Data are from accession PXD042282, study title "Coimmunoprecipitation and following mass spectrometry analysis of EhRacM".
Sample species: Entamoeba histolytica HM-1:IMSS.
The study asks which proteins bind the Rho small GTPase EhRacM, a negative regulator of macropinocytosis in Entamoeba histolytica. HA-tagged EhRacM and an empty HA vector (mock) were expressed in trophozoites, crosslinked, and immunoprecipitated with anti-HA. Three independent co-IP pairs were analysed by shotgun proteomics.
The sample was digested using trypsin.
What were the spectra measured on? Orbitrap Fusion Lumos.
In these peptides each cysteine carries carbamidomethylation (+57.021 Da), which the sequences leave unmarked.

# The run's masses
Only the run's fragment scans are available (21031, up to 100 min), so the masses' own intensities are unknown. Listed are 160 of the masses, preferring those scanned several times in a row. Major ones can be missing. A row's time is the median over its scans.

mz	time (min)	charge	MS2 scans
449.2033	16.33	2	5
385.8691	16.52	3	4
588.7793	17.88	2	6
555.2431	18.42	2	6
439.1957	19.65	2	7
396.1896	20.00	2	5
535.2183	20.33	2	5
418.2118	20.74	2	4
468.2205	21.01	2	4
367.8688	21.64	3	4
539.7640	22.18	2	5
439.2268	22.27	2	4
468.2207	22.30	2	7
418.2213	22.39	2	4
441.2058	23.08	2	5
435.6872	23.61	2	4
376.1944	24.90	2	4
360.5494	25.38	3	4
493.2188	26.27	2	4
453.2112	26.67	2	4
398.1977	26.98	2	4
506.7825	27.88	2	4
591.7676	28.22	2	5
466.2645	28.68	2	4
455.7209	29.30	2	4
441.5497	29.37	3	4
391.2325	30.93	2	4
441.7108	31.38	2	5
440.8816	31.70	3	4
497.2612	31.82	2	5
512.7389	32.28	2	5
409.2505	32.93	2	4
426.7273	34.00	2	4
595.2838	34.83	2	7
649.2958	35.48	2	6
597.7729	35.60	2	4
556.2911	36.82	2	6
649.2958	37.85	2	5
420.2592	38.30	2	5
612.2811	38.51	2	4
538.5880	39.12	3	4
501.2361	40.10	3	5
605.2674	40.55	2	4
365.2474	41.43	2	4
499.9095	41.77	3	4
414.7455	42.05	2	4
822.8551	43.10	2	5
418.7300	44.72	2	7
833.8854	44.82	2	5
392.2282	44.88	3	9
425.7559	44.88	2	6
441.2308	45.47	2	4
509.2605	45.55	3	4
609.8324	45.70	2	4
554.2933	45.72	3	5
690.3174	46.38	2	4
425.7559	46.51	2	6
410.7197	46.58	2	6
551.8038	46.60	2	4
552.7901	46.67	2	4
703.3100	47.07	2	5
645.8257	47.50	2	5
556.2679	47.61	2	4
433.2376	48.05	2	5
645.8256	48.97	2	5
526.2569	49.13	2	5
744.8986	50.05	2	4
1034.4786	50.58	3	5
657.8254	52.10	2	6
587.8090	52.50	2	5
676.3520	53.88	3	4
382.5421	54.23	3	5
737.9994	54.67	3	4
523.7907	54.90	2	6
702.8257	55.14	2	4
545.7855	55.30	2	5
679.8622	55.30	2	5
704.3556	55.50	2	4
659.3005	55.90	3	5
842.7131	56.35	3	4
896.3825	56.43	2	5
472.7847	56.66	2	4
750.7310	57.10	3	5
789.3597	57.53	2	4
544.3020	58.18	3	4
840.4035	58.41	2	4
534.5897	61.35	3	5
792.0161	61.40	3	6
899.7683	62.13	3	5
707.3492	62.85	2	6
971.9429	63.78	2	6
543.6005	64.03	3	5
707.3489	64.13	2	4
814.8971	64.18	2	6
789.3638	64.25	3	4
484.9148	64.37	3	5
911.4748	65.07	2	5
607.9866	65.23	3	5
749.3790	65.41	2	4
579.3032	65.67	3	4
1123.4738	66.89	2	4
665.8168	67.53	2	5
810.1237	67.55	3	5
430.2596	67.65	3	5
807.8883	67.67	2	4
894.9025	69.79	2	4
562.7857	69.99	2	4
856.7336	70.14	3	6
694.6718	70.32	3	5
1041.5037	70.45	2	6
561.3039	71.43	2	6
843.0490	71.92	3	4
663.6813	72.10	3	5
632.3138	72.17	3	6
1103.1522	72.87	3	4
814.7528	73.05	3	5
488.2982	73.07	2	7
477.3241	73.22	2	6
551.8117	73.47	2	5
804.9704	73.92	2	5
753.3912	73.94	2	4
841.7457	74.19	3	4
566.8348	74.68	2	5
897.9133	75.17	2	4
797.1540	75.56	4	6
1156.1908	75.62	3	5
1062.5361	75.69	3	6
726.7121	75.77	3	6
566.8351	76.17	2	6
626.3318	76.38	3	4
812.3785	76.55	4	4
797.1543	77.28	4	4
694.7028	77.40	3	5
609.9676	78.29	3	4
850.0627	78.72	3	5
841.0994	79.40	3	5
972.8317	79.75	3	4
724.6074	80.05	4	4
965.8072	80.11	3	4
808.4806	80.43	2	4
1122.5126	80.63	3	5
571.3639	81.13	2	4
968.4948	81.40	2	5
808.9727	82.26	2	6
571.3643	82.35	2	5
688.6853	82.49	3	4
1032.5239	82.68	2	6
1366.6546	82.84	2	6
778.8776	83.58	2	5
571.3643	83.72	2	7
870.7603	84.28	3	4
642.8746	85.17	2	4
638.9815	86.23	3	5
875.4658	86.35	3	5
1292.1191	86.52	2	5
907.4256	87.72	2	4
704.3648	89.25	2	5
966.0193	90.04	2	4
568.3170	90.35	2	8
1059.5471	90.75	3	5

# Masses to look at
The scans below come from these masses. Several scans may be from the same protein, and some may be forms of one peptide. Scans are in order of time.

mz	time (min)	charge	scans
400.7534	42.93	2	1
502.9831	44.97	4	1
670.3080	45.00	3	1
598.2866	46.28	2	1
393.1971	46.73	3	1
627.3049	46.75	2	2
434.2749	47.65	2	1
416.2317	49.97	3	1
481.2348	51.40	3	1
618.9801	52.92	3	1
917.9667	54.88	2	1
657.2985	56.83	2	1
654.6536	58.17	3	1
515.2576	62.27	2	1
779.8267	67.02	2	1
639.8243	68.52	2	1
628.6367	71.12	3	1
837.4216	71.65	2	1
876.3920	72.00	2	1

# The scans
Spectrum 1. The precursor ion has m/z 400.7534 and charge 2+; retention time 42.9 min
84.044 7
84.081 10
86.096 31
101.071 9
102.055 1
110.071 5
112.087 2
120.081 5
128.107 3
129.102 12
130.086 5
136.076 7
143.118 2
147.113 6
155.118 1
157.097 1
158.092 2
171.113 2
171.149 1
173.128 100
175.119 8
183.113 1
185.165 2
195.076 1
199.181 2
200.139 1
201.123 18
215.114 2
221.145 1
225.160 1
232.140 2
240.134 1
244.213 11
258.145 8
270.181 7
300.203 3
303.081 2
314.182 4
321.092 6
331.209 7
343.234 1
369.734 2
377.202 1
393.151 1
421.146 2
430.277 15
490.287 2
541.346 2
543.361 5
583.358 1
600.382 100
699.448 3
Proposed sequence: TVGLVVGR (near certain)
Fragment annotation: y1 175.12 | y2 232.14 | y3 331.21 | y4 430.28 | y5 543.36 | y6 600.38 | y7 699.45 | b2 201.12 | b3 258.15 | y1-NH3 158.09 | y2-NH3 215.11 | y3-NH3 314.18 | y6-NH3 583.36 | b2-H2O 183.11 | b3-H2O 240.13 | a2 173.13 | int(VG-CO) 129.10 | int(GL-CO) 143.12 | int(VG) 157.10 | int(GL) 171.11 | int(VGL) 270.18 | immonium L/I 86.10 | immonium R-NH3 112.09

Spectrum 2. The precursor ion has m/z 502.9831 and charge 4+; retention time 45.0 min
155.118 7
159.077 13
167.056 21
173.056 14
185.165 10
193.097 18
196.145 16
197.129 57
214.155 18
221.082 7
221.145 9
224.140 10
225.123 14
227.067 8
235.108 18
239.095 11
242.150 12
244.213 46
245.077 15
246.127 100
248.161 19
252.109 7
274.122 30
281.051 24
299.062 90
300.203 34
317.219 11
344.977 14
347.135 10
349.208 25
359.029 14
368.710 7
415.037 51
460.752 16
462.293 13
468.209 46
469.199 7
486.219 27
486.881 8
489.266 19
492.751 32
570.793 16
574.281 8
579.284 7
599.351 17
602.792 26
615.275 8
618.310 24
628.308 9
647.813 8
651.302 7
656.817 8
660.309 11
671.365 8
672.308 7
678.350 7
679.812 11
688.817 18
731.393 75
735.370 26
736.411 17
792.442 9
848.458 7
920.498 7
Proposed sequence: QIEDFGDGYTM[Oxidation]HHITTK (near certain)
Fragment annotation: y2 248.16 | y3 349.21 | y4 462.29 | y5 599.35 | y6 736.41 | y6(2+) 368.71 | y8(2+) 492.75 | y9(2+) 574.28 | y10(2+) 602.79 | y11(2+) 660.31 | y12(2+) 688.82 | b2 242.15 | b4 486.22 | y8-CH4SO 920.50 | y8-CH4SO(2+) 460.75 | y10-CH4SO(2+) 570.79 | y11-CH4SO(2+) 628.31 | y11-H2O(2+) 651.30 | y12-CH4SO(2+) 656.82 | y12-H2O(2+) 679.81 | b2-H2O 224.14 | b2-NH3 225.12 | b4-H2O 468.21 | b5-H2O 615.28 | a2 214.16

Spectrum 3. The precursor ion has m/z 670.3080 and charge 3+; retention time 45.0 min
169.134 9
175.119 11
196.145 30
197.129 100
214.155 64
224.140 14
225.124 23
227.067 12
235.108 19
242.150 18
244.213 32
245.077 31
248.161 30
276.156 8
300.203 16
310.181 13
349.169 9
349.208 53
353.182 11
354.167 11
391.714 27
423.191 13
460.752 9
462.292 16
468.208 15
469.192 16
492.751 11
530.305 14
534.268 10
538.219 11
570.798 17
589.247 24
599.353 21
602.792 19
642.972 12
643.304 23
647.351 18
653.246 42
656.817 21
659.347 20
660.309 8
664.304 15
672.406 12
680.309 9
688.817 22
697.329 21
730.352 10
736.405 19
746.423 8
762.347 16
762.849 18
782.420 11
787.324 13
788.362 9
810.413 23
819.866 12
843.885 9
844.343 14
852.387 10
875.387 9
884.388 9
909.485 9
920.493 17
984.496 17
Same neutral mass as scan 2, in a different charge state and at about the same time. Shared peaks include scan 2's y3, y4, y5, y6, y8(2+), y10(2+), y11(2+) and y12(2+).
Proposed sequence: QIEDFGDGYTM[Oxidation]HHITTK (near certain)
Fragment annotation: y2 248.16 | y3 349.21 | y4 462.29 | y5 599.35 | y6 736.41 | y8 984.50 | y8(2+) 492.75 | y10(2+) 602.79 | y11(2+) 660.31 | y12(2+) 688.82 | y13(2+) 762.35 | y14(2+) 819.87 | y15(2+) 884.39 | b2 242.15 | y8-CH4SO 920.49 | y8-CH4SO(2+) 460.75 | y10-CH4SO(2+) 570.80 | y12-CH4SO(2+) 656.82 | y12-NH3(2+) 680.31 | y13-CH4SO(2+) 730.35 | y15-CH4SO(2+) 852.39 | y15-H2O(2+) 875.39 | b2-H2O 224.14 | b2-NH3 225.12 | b3-H2O 353.18 | b3-NH3 354.17 | b4-H2O 468.21 | b4-NH3 469.19 | b7-H2O 787.32 | b8-H2O 844.34 | a2 214.16 | precursor-H2O(3+) 664.30 | int(ED-H2O) 227.07 | int(ED) 245.08 | y13(2+) M+1 762.85

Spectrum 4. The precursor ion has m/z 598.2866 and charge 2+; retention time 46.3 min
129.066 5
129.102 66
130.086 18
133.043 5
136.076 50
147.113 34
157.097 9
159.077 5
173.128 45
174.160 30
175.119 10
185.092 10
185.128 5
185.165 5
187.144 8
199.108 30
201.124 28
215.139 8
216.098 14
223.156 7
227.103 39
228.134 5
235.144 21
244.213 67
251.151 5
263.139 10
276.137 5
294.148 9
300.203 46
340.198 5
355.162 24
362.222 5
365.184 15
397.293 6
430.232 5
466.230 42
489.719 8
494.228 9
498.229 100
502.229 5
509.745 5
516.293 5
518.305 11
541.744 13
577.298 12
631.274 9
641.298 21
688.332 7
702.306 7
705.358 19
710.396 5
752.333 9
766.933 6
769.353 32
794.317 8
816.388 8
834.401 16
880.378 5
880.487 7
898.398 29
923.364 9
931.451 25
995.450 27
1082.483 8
Proposed sequence: ISPEQFEAM[Oxidation]K (near certain)
Fragment annotation: y1 147.11 | y2 294.15 | y3 365.18 | y4 494.23 | y5 641.30 | y6 769.35 | y7 898.40 | y8 995.45 | y8(2+) 498.23 | y9 1082.48 | y9(2+) 541.74 | b2 201.12 | y1-H2O 129.10 | y1-NH3 130.09 | y2-H2O 276.14 | y4-CH4SO 430.23 | y5-CH4SO 577.30 | y6-CH4SO 705.36 | y6-NH3 752.33 | y7-CH4SO 834.40 | y8-CH4SO 931.45 | y8-CH4SO(2+) 466.23 | y8-NH3(2+) 489.72 | y9-CH4SO(2+) 509.75 | a2 173.13 | int(PEQ) 355.16 | int(PEQF) 502.23 | int(PEQFE) 631.27 | int(PEQFEA) 702.31

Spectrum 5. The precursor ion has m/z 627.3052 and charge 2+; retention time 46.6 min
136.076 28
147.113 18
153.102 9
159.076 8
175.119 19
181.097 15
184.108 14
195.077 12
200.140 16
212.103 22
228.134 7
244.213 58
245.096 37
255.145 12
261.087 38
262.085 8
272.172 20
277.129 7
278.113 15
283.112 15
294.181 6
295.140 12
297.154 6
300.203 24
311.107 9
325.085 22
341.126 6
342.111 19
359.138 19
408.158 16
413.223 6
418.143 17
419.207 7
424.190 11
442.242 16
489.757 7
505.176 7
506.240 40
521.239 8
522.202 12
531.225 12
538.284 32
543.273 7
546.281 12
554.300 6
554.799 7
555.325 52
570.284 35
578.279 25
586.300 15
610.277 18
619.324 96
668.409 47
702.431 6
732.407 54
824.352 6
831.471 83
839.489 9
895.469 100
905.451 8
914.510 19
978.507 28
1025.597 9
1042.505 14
Proposed sequence: NPM[Oxidation]YIISM[Oxidation]PR (near certain)
Fragment annotation: y1 175.12 | y2 272.17 | y3 419.21 | y4 506.24 | y5 619.32 | y6 732.41 | y7 895.47 | y8 1042.51 | y9(2+) 570.28 | b2 212.10 | b3 359.14 | b4 522.20 | y2-NH3 255.15 | y4-CH4SO 442.24 | y5-CH4SO 555.33 | y6-CH4SO 668.41 | y7-CH4SO 831.47 | y8-CH4SO 978.51 | y9-CH4SO(2+) 538.28 | b2-NH3 195.08 | b3-CH4SO 295.14 | b3-H2O 341.13 | b3-NH3 342.11 | b4-NH3 505.18 | a2 184.11 | int(PM[Oxidation]Y) 408.16 | int(M[Oxidation]YI) 424.19 | int(PM[Oxidation]YI) 521.24 | immonium Y 136.08

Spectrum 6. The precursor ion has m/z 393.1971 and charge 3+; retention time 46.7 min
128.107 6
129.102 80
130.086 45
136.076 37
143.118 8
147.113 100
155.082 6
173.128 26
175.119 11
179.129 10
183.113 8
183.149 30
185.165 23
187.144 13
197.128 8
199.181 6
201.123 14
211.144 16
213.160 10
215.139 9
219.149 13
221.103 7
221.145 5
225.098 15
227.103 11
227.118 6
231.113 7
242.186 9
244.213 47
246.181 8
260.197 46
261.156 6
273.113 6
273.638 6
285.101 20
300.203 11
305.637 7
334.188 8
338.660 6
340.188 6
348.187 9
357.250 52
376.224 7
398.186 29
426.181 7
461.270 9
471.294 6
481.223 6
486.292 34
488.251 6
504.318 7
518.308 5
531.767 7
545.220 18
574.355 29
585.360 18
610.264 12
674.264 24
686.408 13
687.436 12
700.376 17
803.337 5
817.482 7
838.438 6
Proposed sequence: M[Oxidation]HLM[Oxidation]EFPLK (near certain)
Fragment annotation: y1 147.11 | y2 260.20 | y3 357.25 | y3(2+) 179.13 | y4 504.32 | b2 285.10 | b3 398.19 | b4 545.22 | b4(2+) 273.11 | b5 674.26 | y1-H2O 129.10 | y1-NH3 130.09 | y2-H2O 242.19 | b2-CH4SO 221.10 | b3-CH4SO 334.19 | b4-CH4SO 481.22 | b5-CH4SO 610.26

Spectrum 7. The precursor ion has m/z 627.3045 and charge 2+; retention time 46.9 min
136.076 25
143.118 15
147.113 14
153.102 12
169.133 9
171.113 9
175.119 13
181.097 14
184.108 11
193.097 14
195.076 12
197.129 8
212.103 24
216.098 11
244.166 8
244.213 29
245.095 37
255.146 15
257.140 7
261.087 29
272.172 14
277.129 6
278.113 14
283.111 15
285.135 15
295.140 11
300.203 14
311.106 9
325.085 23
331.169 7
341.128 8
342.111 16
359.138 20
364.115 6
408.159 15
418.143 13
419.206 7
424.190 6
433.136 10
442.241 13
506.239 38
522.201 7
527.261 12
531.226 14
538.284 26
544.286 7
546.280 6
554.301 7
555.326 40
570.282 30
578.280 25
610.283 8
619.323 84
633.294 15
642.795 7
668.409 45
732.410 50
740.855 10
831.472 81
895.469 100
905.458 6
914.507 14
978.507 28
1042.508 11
Same precursor as scan 5 and at about the same time. Shared peaks include scan 5's y2, y3, y4, y5, y6, y7, y8 and y9(2+).
Proposed sequence: NPM[Oxidation]YIISM[Oxidation]PR (near certain)
Fragment annotation: y1 175.12 | y2 272.17 | y3 419.21 | y4 506.24 | y5 619.32 | y6 732.41 | y7 895.47 | y8 1042.51 | y9(2+) 570.28 | b2 212.10 | b3 359.14 | b4 522.20 | y2-NH3 255.15 | y4-CH4SO 442.24 | y5-CH4SO 555.33 | y6-CH4SO 668.41 | y7-CH4SO 831.47 | y8-CH4SO 978.51 | y9-CH4SO(2+) 538.28 | b2-NH3 195.08 | b3-CH4SO 295.14 | b3-H2O 341.13 | b3-NH3 342.11 | a2 184.11 | int(PM[Oxidation]Y) 408.16 | int(M[Oxidation]YI) 424.19 | immonium Y 136.08

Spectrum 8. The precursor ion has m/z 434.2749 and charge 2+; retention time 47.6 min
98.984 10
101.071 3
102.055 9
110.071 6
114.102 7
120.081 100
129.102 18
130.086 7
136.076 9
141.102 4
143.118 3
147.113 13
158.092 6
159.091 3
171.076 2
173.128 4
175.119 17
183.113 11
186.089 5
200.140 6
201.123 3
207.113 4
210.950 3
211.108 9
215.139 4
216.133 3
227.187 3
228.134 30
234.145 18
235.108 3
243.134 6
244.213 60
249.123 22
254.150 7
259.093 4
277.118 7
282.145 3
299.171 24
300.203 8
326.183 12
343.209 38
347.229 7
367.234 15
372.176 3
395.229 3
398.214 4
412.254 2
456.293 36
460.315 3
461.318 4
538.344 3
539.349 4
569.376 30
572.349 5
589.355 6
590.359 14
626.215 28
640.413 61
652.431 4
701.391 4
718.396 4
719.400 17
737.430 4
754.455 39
Proposed sequence: INALIPAR (near certain)
Fragment annotation: y1 175.12 | y3 343.21 | y4 456.29 | y5 569.38 | y6 640.41 | y7 754.46 | b2 228.13 | b3 299.17 | b4 412.25 | y1-NH3 158.09 | y3-NH3 326.18 | y7-NH3 737.43 | b2-NH3 211.11 | b3-NH3 282.15 | b4-NH3 395.23 | a2 200.14
Probable second peptide in the scan: FEELLSK (2+), giving y1 147.11 | y2 234.15 | b2 277.12 | y3 347.23 | y4 460.32 | y5 589.36 | y6 718.40

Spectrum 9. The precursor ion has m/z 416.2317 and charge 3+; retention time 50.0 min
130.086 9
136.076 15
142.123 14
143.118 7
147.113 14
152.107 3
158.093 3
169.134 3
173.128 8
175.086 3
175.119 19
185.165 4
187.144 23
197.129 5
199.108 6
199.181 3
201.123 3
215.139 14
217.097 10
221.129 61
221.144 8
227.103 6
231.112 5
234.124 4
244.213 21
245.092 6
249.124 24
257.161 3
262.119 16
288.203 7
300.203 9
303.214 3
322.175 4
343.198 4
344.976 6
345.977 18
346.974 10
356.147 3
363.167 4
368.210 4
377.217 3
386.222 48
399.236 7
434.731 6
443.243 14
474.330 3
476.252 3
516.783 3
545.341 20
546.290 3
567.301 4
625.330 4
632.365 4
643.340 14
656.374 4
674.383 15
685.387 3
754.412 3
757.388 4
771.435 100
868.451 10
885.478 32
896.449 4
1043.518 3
Proposed sequence: ITFNPEEIRK (near certain)
Fragment annotation: y1 147.11 | y2 303.21 | y4 545.34 | y5 674.38 | y6 771.44 | y6(2+) 386.22 | y7 885.48 | y7(2+) 443.24 | y8(2+) 516.78 | y9(2+) 567.30 | b2 215.14 | b4 476.25 | y1-NH3 130.09 | y5-H2O 656.37 | y6-NH3 754.41 | y6-H2O(2+) 377.22 | y7-NH3 868.45 | y7-NH3(2+) 434.73 | b2-H2O 197.13 | a2 187.14 | int(PE-CO) 199.11 | int(TF-CO) 221.13 | int(PE) 227.10 | int(TF-H2O) 231.11 | int(FN-CO) 234.12 | int(TF) 249.12 | int(FN) 262.12 | int(PEE) 356.15 | int(TFN) 363.17 | int(EIR) 399.24 | int(PEEIR) 625.33

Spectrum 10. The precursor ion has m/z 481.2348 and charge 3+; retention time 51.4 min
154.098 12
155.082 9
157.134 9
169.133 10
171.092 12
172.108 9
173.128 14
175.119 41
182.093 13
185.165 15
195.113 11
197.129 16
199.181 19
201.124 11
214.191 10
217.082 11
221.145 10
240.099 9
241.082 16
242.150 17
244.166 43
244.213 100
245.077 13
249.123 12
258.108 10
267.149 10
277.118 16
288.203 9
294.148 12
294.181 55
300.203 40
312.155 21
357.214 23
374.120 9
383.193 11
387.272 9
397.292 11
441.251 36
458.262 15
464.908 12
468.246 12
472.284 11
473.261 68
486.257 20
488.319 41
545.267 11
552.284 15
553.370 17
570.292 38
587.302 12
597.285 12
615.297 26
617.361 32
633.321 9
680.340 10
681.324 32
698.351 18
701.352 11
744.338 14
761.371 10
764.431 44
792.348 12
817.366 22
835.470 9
Proposed sequence: KIDEEEQEFFK (near certain)
Fragment annotation: y2 294.18 | y3 441.25 | y4 570.29 | y5 698.35 | b3 357.21 | b4 486.26 | b5 615.30 | b6 744.34 | y4-H2O 552.28 | y5-H2O 680.34 | y5-NH3 681.32 | b4-H2O 468.25 | b5-H2O 597.29 | a2 214.19 | a4 458.26 | a5 587.30 | int(DEE) 374.12

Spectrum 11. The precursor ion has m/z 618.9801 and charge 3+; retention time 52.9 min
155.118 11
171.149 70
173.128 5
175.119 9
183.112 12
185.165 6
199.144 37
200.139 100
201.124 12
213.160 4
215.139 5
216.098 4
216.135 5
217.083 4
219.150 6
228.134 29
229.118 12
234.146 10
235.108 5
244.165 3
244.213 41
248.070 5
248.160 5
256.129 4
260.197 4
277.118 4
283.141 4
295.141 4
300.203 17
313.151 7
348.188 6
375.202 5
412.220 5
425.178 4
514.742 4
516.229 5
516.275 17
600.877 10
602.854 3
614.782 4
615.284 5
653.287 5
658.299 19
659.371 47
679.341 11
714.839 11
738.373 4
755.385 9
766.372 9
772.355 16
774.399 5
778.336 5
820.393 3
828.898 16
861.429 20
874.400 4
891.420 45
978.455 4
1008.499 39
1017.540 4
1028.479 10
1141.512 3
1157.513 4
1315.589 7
Proposed sequence: VVIDISAEHPDYPANSK (near certain)
Fragment annotation: y2 234.15 | y3 348.19 | y5 516.28 | y6 679.34 | y8 891.42 | y9 1028.48 | y9(2+) 514.74 | y10 1157.51 | y11(2+) 614.78 | y12 1315.59 | y12(2+) 658.30 | y13(2+) 714.84 | y14(2+) 772.36 | y15(2+) 828.90 | b2 199.14 | y2-H2O 216.14 | y8-NH3 874.40 | a2 171.15 | int(PAN) 283.14 | int(SAEH) 425.18 | y11(2+) M+1 615.28

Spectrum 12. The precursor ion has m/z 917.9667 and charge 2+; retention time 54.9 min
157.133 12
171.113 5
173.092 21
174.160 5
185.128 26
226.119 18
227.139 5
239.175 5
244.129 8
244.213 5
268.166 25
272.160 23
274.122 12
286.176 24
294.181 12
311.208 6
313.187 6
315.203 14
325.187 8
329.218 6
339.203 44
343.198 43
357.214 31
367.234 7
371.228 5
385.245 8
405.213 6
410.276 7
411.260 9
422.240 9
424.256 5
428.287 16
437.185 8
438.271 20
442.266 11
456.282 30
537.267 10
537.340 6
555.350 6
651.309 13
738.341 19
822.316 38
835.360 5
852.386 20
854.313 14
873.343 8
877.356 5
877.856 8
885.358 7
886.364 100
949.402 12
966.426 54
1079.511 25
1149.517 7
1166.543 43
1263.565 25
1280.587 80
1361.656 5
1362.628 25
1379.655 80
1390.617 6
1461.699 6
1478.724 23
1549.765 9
Proposed sequence: IATAVVNSINNSNDQFK (near certain)
Fragment annotation: y2 294.18 | y3 422.24 | y4 537.27 | y5 651.31 | y6 738.34 | y7 852.39 | y8 966.43 | y9 1079.51 | y10 1166.54 | y11 1280.59 | y12 1379.66 | y13 1478.72 | y14 1549.77 | b2 185.13 | b3 286.18 | b4 357.21 | b5 456.28 | b6 555.35 | y3-NH3 405.21 | y7-NH3 835.36 | y8-NH3 949.40 | y10-NH3 1149.52 | y11-NH3 1263.57 | y12-H2O 1361.66 | y12-NH3 1362.63 | y13-NH3 1461.70 | b3-H2O 268.17 | b4-H2O 339.20 | b5-H2O 438.27 | b6-H2O 537.34 | a2 157.13 | a4 329.22 | a5 428.29 | int(AV) 171.11 | int(AT) 173.09 | int(ATA-H2O) 226.12 | int(ATA) 244.13 | int(TAV) 272.16 | int(VVN) 313.19 | int(ATAV) 343.20 | int(TAVV) 371.23

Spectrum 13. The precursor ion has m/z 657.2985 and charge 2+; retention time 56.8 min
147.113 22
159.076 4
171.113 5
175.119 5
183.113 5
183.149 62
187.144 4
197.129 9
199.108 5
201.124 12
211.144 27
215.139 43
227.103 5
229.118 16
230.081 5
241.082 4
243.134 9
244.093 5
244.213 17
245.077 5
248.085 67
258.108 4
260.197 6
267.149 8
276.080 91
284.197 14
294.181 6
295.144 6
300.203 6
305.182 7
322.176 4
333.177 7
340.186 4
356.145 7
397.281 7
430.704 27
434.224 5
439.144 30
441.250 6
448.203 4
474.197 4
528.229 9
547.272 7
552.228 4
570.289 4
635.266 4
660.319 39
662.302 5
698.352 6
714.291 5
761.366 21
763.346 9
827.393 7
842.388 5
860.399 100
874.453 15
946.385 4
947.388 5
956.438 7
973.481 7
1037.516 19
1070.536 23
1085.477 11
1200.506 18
Compared with scan 10, this peptide measures about 128.10 Da lighter. The peaks in common include that scan's y2, y3, y4 and y5. Shifted by that mass: scan 10's b3 to 229.12 (b2 here).
Proposed sequence: IDEEEQEFFK (very likely)
Fragment annotation: y1 147.11 | y2 294.18 | y3 441.25 | y4 570.29 | y5 698.35 | y6 827.39 | y7 956.44 | y8 1085.48 | y9 1200.51 | b2 229.12 | a2 201.12
Probable second peptide in the scan: EIPLPTDVDGEK (2+), giving b2 243.13 | y3 333.18 | b3 340.19 | y4 448.20 | y5 547.27 | y6 662.30 | y7 763.35 | y8 860.40 | y9 973.48 | b10 1037.52 | y10 1070.54

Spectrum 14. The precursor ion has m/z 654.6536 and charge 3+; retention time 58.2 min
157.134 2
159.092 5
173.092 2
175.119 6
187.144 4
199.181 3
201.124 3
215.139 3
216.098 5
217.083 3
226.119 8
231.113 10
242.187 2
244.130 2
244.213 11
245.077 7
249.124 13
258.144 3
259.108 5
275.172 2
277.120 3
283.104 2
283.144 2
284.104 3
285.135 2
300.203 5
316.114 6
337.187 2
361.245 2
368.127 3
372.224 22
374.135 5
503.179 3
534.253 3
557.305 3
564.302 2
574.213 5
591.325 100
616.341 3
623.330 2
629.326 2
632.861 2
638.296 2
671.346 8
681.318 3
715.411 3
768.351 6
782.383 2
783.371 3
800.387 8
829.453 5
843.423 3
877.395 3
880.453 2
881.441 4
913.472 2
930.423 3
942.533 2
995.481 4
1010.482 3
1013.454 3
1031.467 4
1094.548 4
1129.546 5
Proposed sequence: EFDEALKDTLENGQPQK (near certain)
Fragment annotation: y2 275.17 | y3 372.22 | y5 557.31 | y6 671.35 | y7 800.39 | y8 913.47 | y10 1129.55 | y11(2+) 629.33 | y15(2+) 843.42 | b2 277.12 | y2-NH3 258.14 | y7-H2O 782.38 | y7-NH3 783.37 | b2-H2O 259.11 | b3-H2O 374.14 | b4-H2O 503.18 | b5-H2O 574.21 | b8-H2O 930.42 | b9-H2O 1031.47 | a2 249.12 | int(DEA) 316.11

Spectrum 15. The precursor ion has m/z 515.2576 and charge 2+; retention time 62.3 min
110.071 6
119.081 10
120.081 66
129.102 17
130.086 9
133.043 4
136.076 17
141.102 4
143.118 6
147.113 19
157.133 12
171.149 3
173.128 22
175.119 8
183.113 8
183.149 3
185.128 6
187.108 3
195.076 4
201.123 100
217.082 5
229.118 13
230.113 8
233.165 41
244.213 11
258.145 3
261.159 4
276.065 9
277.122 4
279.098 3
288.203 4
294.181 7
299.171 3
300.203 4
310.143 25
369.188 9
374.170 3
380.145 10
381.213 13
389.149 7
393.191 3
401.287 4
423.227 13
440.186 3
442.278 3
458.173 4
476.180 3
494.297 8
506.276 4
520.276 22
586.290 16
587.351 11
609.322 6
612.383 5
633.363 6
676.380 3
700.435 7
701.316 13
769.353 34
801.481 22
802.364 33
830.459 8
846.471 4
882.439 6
Proposed sequence: FICDISFK (near certain)
Fragment annotation: y1 147.11 | y2 294.18 | y3 381.21 | y4 494.30 | y5 609.32 | y6 769.35 | y7 882.44 | b2 261.16 | y1-H2O 129.10 | y1-NH3 130.09 | a2 233.17 | a3 393.19 | int(ICD) 389.15 | int(CDIS) 476.18 | immonium F 120.08 | immonium C(cam) 133.04

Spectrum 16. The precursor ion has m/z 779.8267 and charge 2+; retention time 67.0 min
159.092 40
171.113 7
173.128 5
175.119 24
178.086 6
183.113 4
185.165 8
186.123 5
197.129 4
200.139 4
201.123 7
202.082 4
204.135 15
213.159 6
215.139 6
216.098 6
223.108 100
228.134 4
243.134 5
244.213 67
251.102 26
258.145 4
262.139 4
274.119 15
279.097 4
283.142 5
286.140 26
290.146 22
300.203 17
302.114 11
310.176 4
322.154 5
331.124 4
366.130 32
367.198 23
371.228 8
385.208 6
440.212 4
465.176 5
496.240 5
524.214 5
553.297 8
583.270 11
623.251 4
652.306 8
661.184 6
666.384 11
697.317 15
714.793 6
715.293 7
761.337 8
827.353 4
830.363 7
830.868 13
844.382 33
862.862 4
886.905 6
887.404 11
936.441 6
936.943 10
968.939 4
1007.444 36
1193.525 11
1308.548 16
Proposed sequence: SYDWYFNSEYGK (near certain)
Fragment annotation: y2 204.14 | y3 367.20 | y4 496.24 | y5 583.27 | y6 697.32 | y7 844.38 | y8 1007.44 | y9 1193.53 | y10 1308.55 | b2 251.10 | b3 366.13 | y2-H2O 186.12 | y7-NH3 827.35 | a2 223.11 | int(NS) 202.08 | int(DW-CO) 274.12 | int(YD) 279.10 | int(DW) 302.11 | int(NSE) 331.12 | int(YDW) 465.18 | immonium W 159.09

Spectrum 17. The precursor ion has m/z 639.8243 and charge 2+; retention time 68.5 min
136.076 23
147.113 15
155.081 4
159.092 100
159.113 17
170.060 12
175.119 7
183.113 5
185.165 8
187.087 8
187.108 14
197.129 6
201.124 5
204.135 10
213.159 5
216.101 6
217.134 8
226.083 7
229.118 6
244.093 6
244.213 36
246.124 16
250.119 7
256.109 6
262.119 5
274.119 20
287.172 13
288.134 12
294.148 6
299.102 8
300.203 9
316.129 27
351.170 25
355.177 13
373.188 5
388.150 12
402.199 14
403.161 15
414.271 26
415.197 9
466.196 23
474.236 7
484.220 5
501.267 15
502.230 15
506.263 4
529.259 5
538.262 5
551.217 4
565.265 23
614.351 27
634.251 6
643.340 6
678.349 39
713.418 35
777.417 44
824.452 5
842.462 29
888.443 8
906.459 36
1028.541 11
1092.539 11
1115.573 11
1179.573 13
Proposed sequence: VSWEVLVDGM[Oxidation]K (near certain)
Fragment annotation: y1 147.11 | y2 294.15 | y3 351.17 | y4 466.20 | y5 565.27 | y6 678.35 | y7 777.42 | y8 906.46 | y9 1092.54 | y10 1179.57 | b2 187.11 | b3 373.19 | b4 502.23 | y3-CH4SO 287.17 | y4-CH4SO 402.20 | y5-CH4SO 501.27 | y6-CH4SO 614.35 | y7-CH4SO 713.42 | y8-CH4SO 842.46 | y8-H2O 888.44 | y9-CH4SO 1028.54 | y9-NH3(2+) 538.26 | y10-CH4SO 1115.57 | b3-H2O 355.18 | b4-H2O 484.22 | a2 159.11 | a4 474.24 | int(VL-CO) 185.17 | int(EV-CO) 201.12 | int(VL) 213.16 | int(EV) 229.12 | int(SW-CO) 246.12 | int(SW-H2O) 256.11 | int(SW) 274.12 | int(WE-CO) 288.13 | int(WE) 316.13 | int(SWE) 403.16 | int(WEV) 415.20 | immonium W 159.09

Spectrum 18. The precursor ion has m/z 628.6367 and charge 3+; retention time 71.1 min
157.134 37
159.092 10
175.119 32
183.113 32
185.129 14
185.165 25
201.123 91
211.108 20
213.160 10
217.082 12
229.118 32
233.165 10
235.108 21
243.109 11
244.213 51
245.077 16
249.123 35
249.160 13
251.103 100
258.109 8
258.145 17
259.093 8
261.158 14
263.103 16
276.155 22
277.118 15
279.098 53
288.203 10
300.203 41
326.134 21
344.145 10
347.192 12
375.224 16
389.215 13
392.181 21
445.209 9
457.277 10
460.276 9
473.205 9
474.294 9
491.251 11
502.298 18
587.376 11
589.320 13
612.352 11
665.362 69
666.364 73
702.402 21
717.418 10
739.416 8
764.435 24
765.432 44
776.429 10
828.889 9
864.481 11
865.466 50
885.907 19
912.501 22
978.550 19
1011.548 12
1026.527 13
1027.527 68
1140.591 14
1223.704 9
Compared with scan 13, the neutral mass is about 570.31 Da heavier. Shared peaks include scan 13's b2. Moved by the same mass: scan 13's y1 to 717.42 (y6 here), y2 to 864.48 (y7 here), y3 to 1011.55 (y8 here), y4 to 1140.59 (y9 here).
Proposed sequence: IDEEEQEFFKELAEK (near certain)
Fragment annotation: y2 276.16 | y3 347.19 | y4 460.28 | y5 589.32 | y6 717.42 | y7 864.48 | y8 1011.55 | y9 1140.59 | y14(2+) 885.91 | b2 229.12 | y2-H2O 258.15 | b2-H2O 211.11 | a2 201.12
Probable second peptide in the scan: EVDFVYIVDR (2+), giving y1 175.12 | b3 344.15 | y3 389.22 | y4 502.30 | y5 665.36 | y8 1026.53

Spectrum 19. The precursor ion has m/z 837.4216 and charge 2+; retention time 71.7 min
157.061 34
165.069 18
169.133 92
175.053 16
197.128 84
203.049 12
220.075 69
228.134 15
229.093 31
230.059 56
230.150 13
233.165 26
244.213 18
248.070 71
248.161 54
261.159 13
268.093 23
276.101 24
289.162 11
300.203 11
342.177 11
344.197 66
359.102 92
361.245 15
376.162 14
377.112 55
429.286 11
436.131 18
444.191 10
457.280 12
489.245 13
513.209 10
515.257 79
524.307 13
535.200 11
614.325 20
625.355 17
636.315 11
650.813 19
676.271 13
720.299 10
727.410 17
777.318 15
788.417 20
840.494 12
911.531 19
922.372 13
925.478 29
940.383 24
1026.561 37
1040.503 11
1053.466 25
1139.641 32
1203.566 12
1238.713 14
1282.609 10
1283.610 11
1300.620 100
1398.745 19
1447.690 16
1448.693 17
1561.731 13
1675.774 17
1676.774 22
Proposed sequence: M[Oxidation]QCVIDALLVPENR (near certain)
Fragment annotation: y2 289.16 | y4 515.26 | y5 614.33 | y6 727.41 | y7 840.49 | y8 911.53 | y9 1026.56 | y10 1139.64 | y11 1238.71 | y12 1398.75 | b2 276.10 | b3 436.13 | b4 535.20
Probable second peptide in the scan: CSEPVFINNFPYDHYTYITK (3+), giving b2 248.07 | y2 248.16 | y3 361.25 | b3 377.11 | y4 524.31 | y5 625.36 | b6 720.30 | y6 788.42 | y7 925.48 | y8 1040.50 | y9 1203.57 | y10 1300.62 | y11 1447.69 | y12 1561.73 | y13 1675.77

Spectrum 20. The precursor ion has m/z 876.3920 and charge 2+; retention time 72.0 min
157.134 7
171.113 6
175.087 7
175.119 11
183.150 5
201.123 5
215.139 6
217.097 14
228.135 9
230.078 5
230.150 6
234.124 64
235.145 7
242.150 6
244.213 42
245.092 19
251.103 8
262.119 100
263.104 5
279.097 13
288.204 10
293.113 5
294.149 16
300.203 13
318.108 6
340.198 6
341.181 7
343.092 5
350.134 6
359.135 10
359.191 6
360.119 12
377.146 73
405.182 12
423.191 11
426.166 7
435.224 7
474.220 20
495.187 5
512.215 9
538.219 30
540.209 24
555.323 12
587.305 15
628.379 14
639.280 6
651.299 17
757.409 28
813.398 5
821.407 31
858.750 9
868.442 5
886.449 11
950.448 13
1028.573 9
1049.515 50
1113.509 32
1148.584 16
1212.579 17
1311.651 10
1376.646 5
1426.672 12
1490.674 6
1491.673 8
Proposed sequence: NFDYVYEGIIDEM[Oxidation]K (near certain)
Fragment annotation: y2 294.15 | y3 423.19 | y4 538.22 | y5 651.30 | y7 821.41 | y8 950.45 | y9 1113.51 | y10 1212.58 | y12 1490.67 | b2 262.12 | b3 377.15 | b4 540.21 | b5 639.28 | y2-CH4SO 230.15 | y3-CH4SO 359.19 | y3-H2O 405.18 | y4-CH4SO 474.22 | y5-CH4SO 587.31 | y7-CH4SO 757.41 | y8-CH4SO 886.45 | y9-CH4SO 1049.52 | y10-CH4SO 1148.58 | y11-CH4SO 1311.65 | y12-CH4SO 1426.67 | b2-NH3 245.09 | b3-H2O 359.14 | b3-NH3 360.12 | a2 234.12 | a4 512.22 | int(GI) 171.11 | int(DY-CO) 251.10 | int(FD) 263.10 | int(DY) 279.10 | int(YE) 293.11 | int(YEG) 350.13 | int(FDY) 426.17 | y12 M+1 1491.67

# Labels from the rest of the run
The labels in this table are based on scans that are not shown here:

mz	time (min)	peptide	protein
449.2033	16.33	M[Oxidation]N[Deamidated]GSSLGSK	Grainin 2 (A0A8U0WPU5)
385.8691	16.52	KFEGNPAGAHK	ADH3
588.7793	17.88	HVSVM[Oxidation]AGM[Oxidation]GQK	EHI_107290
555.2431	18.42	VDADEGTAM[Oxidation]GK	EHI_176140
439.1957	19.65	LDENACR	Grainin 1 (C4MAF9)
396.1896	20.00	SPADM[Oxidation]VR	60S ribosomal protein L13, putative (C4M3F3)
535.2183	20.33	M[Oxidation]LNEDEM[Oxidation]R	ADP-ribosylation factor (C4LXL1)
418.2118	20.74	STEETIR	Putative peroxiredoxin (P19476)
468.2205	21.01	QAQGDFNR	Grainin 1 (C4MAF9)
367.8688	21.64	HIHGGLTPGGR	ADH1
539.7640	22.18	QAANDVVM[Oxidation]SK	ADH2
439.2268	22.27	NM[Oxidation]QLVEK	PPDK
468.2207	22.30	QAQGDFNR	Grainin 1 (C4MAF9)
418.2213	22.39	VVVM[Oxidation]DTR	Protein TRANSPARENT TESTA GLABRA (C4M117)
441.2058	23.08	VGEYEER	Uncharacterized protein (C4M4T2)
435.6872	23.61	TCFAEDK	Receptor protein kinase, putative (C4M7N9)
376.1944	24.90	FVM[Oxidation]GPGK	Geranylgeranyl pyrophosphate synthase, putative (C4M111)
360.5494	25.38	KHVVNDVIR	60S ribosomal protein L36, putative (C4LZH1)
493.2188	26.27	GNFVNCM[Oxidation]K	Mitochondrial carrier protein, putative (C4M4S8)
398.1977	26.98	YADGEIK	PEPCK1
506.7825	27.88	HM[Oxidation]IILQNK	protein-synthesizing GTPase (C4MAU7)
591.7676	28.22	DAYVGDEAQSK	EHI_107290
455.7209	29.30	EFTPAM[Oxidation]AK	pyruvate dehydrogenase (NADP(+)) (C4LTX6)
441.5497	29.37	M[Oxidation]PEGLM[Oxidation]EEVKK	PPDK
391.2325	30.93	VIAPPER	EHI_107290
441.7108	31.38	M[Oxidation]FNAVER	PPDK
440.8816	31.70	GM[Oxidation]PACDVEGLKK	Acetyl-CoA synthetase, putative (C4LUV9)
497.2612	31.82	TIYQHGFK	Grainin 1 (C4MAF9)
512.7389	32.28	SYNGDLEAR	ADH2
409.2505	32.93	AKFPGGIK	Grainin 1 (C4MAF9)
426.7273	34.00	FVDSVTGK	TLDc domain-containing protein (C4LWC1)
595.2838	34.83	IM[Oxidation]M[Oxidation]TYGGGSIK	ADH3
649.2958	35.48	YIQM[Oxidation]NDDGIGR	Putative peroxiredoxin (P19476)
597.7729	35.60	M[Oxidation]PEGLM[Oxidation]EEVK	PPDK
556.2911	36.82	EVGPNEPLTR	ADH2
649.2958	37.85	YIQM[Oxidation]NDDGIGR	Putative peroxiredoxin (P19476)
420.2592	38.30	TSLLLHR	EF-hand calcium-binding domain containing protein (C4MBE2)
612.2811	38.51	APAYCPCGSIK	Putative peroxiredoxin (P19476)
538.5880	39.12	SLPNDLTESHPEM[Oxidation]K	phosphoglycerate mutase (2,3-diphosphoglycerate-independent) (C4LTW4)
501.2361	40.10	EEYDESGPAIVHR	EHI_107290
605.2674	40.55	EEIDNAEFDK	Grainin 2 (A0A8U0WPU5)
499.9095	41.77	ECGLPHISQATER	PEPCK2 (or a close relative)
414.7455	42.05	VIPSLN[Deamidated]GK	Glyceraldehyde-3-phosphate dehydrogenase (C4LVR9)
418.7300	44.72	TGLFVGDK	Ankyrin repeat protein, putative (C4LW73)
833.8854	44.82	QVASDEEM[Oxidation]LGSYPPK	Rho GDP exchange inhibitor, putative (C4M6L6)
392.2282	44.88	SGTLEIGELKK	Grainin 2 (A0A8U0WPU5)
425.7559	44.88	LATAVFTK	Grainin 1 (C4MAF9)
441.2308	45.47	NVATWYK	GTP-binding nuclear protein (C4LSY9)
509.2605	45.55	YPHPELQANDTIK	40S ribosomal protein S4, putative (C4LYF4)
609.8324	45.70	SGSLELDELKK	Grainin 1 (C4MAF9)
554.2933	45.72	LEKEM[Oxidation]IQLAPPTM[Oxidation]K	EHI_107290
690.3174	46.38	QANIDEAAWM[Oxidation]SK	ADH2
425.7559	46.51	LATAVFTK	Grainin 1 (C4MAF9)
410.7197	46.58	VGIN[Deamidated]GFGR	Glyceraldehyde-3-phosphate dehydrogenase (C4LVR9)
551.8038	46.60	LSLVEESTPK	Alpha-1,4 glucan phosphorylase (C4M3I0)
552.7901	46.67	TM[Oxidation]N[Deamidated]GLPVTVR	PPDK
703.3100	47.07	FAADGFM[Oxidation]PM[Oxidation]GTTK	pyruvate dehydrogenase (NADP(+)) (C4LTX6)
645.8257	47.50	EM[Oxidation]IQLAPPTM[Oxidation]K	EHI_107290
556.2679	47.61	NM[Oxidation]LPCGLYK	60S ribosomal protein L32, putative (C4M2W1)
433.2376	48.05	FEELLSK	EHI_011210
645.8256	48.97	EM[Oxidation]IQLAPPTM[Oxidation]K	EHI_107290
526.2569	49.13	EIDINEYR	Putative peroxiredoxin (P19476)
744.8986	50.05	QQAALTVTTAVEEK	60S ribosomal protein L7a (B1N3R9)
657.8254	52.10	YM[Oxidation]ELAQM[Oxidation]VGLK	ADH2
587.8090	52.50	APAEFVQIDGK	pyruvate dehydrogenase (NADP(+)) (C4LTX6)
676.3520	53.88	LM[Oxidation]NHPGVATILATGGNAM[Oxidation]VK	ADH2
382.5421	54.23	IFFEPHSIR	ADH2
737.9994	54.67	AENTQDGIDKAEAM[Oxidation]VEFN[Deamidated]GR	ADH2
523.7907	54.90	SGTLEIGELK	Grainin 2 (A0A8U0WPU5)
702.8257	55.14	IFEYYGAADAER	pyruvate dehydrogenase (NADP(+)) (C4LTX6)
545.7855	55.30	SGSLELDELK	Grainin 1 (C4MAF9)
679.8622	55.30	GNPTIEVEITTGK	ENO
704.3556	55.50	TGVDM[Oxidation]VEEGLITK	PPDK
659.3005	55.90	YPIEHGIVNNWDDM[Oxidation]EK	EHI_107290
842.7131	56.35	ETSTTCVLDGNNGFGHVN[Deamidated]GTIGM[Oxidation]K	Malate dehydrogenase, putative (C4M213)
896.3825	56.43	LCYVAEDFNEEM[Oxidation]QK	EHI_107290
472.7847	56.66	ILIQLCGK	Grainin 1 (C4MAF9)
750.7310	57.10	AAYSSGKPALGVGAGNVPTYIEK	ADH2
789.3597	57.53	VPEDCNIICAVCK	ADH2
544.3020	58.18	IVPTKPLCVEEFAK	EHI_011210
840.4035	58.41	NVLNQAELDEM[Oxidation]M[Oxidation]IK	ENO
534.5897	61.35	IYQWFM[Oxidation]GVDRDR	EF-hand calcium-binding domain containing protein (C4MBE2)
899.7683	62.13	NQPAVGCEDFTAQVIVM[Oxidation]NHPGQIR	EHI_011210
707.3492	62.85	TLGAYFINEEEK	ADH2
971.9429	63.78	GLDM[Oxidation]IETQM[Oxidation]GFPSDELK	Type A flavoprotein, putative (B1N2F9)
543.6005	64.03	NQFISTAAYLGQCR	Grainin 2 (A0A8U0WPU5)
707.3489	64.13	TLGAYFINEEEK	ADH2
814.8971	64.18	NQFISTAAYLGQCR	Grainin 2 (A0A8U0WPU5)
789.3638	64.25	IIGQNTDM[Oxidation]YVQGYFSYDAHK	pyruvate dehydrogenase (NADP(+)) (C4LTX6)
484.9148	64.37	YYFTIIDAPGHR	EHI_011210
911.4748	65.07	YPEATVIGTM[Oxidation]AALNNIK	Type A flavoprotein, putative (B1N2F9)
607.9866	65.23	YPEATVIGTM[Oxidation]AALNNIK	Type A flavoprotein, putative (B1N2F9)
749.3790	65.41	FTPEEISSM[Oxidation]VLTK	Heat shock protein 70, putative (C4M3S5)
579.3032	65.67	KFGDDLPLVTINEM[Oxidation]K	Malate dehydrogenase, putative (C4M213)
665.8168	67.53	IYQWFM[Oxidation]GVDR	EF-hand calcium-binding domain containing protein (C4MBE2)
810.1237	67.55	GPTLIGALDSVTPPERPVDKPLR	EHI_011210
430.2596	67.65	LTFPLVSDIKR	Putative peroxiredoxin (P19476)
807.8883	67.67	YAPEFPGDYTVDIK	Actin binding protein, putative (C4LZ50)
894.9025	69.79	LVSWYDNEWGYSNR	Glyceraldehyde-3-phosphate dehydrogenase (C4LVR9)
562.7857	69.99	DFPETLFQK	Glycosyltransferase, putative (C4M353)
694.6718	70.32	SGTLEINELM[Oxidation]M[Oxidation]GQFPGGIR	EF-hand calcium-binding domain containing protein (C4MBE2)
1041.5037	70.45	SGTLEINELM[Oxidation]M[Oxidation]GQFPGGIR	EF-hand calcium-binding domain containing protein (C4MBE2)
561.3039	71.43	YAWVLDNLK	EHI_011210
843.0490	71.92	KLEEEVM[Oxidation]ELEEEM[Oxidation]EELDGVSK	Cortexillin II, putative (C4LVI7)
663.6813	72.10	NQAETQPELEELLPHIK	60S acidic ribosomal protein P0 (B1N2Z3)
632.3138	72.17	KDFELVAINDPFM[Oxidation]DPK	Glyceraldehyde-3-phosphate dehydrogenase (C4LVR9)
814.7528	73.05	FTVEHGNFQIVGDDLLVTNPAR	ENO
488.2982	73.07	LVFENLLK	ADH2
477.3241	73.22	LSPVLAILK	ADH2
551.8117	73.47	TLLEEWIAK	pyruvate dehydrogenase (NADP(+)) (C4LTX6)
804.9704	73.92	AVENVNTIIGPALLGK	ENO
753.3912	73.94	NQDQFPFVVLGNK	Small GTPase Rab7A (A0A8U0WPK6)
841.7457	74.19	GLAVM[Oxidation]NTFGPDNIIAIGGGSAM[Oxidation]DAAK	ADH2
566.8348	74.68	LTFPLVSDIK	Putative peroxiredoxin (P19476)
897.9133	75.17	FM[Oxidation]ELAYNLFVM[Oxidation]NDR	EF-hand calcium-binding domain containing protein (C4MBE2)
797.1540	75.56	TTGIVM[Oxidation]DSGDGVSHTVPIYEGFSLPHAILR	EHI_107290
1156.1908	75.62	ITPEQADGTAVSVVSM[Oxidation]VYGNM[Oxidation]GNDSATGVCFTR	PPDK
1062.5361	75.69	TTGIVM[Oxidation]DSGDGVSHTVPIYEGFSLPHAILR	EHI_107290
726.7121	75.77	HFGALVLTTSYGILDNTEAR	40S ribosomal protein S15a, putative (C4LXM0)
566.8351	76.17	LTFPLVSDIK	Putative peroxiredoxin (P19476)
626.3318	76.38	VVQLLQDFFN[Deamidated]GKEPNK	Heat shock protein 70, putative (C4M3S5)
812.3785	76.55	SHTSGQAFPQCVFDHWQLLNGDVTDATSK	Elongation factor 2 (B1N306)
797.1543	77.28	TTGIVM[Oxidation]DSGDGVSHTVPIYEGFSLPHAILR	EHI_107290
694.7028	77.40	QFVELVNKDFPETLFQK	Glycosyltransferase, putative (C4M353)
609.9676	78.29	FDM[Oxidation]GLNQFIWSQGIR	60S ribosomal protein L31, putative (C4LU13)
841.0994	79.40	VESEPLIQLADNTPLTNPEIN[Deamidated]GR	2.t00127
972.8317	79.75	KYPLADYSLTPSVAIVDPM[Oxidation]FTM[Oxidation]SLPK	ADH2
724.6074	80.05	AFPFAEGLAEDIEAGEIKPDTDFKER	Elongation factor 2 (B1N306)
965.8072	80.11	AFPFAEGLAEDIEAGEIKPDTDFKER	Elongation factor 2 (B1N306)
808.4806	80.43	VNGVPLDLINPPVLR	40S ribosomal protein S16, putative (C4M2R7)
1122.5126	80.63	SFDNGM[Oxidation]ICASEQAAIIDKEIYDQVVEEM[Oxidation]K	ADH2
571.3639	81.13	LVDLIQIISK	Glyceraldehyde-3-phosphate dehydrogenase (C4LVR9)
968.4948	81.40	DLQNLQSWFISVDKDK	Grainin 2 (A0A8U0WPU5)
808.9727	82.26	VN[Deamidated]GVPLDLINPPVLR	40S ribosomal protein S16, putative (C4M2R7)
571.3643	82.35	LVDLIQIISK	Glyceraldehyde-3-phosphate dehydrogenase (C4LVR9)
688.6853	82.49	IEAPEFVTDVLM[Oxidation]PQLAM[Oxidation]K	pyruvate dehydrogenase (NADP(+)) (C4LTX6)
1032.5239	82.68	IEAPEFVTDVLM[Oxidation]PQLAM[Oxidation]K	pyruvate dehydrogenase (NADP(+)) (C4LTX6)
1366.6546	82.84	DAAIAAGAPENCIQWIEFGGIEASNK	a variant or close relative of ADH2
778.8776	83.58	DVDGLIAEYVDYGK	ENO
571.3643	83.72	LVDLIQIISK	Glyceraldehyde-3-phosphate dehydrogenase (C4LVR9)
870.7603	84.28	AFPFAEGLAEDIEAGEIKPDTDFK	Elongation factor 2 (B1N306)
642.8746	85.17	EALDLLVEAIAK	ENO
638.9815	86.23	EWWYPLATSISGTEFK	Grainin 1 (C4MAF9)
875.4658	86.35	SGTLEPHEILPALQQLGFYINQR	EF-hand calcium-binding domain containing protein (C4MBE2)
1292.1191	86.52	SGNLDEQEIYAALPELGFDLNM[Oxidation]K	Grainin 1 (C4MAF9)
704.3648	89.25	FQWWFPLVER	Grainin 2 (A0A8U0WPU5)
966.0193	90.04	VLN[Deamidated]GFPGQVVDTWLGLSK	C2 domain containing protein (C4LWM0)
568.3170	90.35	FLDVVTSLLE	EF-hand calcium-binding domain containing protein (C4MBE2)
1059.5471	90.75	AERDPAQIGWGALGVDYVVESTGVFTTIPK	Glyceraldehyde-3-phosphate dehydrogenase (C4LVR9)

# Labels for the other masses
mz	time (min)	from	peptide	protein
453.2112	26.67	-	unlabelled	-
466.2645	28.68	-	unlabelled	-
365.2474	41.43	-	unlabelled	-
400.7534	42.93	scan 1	TVGLVVGR	Uncharacterized protein (C4M6I7)
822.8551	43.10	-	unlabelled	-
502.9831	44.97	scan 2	QIEDFGDGYTM[Oxidation]HHITTK	Uncharacterized protein (C4M6I7)
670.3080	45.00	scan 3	QIEDFGDGYTM[Oxidation]HHITTK	Uncharacterized protein (C4M6I7)
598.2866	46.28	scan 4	ISPEQFEAM[Oxidation]K	Uncharacterized protein (C4M6I7)
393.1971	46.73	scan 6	M[Oxidation]HLM[Oxidation]EFPLK	Sulfotransferase, putative (C4LVF0)
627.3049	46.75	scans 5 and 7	NPM[Oxidation]YIISM[Oxidation]PR	Sulfotransferase, putative (C4LVF0)
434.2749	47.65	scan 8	INALIPAR	Uncharacterized protein (C4M6I7)
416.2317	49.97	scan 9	ITFNPEEIRK	Sulfotransferase, putative (C4LVF0)
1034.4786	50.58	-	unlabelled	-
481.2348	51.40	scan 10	KIDEEEQEFFK	Uncharacterized protein (C4M6I7)
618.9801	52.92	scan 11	VVIDISAEHPDYPANSK	Uncharacterized protein (C4M6I7)
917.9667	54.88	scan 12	IATAVVNSINNSNDQFK	Sulfotransferase, putative (C4LVF0)
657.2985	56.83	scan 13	IDEEEQEFFK	Uncharacterized protein (C4M6I7)
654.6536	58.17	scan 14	EFDEALKDTLENGQPQK	Sulfotransferase, putative (C4LVF0)
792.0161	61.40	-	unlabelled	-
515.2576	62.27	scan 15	FICDISFK	Sulfotransferase, putative (C4LVF0)
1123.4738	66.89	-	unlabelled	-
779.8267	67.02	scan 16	SYDWYFNSEYGK	Sulfotransferase, putative (C4LVF0)
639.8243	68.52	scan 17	VSWEVLVDGM[Oxidation]K	Uncharacterized protein (C4M6I7)
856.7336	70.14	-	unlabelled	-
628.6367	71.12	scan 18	IDEEEQEFFKELAEK	Uncharacterized protein (C4M6I7)
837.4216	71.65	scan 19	M[Oxidation]QCVIDALLVPENR	Uncharacterized protein (C4M6I7)
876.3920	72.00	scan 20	NFDYVYEGIIDEM[Oxidation]K	Sulfotransferase, putative (C4LVF0)
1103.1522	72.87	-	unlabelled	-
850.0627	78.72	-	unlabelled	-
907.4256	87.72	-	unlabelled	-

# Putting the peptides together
- Scans 1, 2, 3, 4, 8, 10, 11, 13, 17, 18 and 19: 10 peptides of Uncharacterized protein (EHI_173480, C4M6I7). These scans cover residues 6-15, 17-32, 61-118 and 145-161 of its 240 residues.
- Scans 5, 6, 7, 9, 12, 14, 15, 16 and 20: 8 peptides of Sulfotransferase, putative (EHI_197340, C4LVF0). These scans cover residues 123-132, 172-188, 232-254, 355-362, 386-402 and 414-435 of its 437 residues.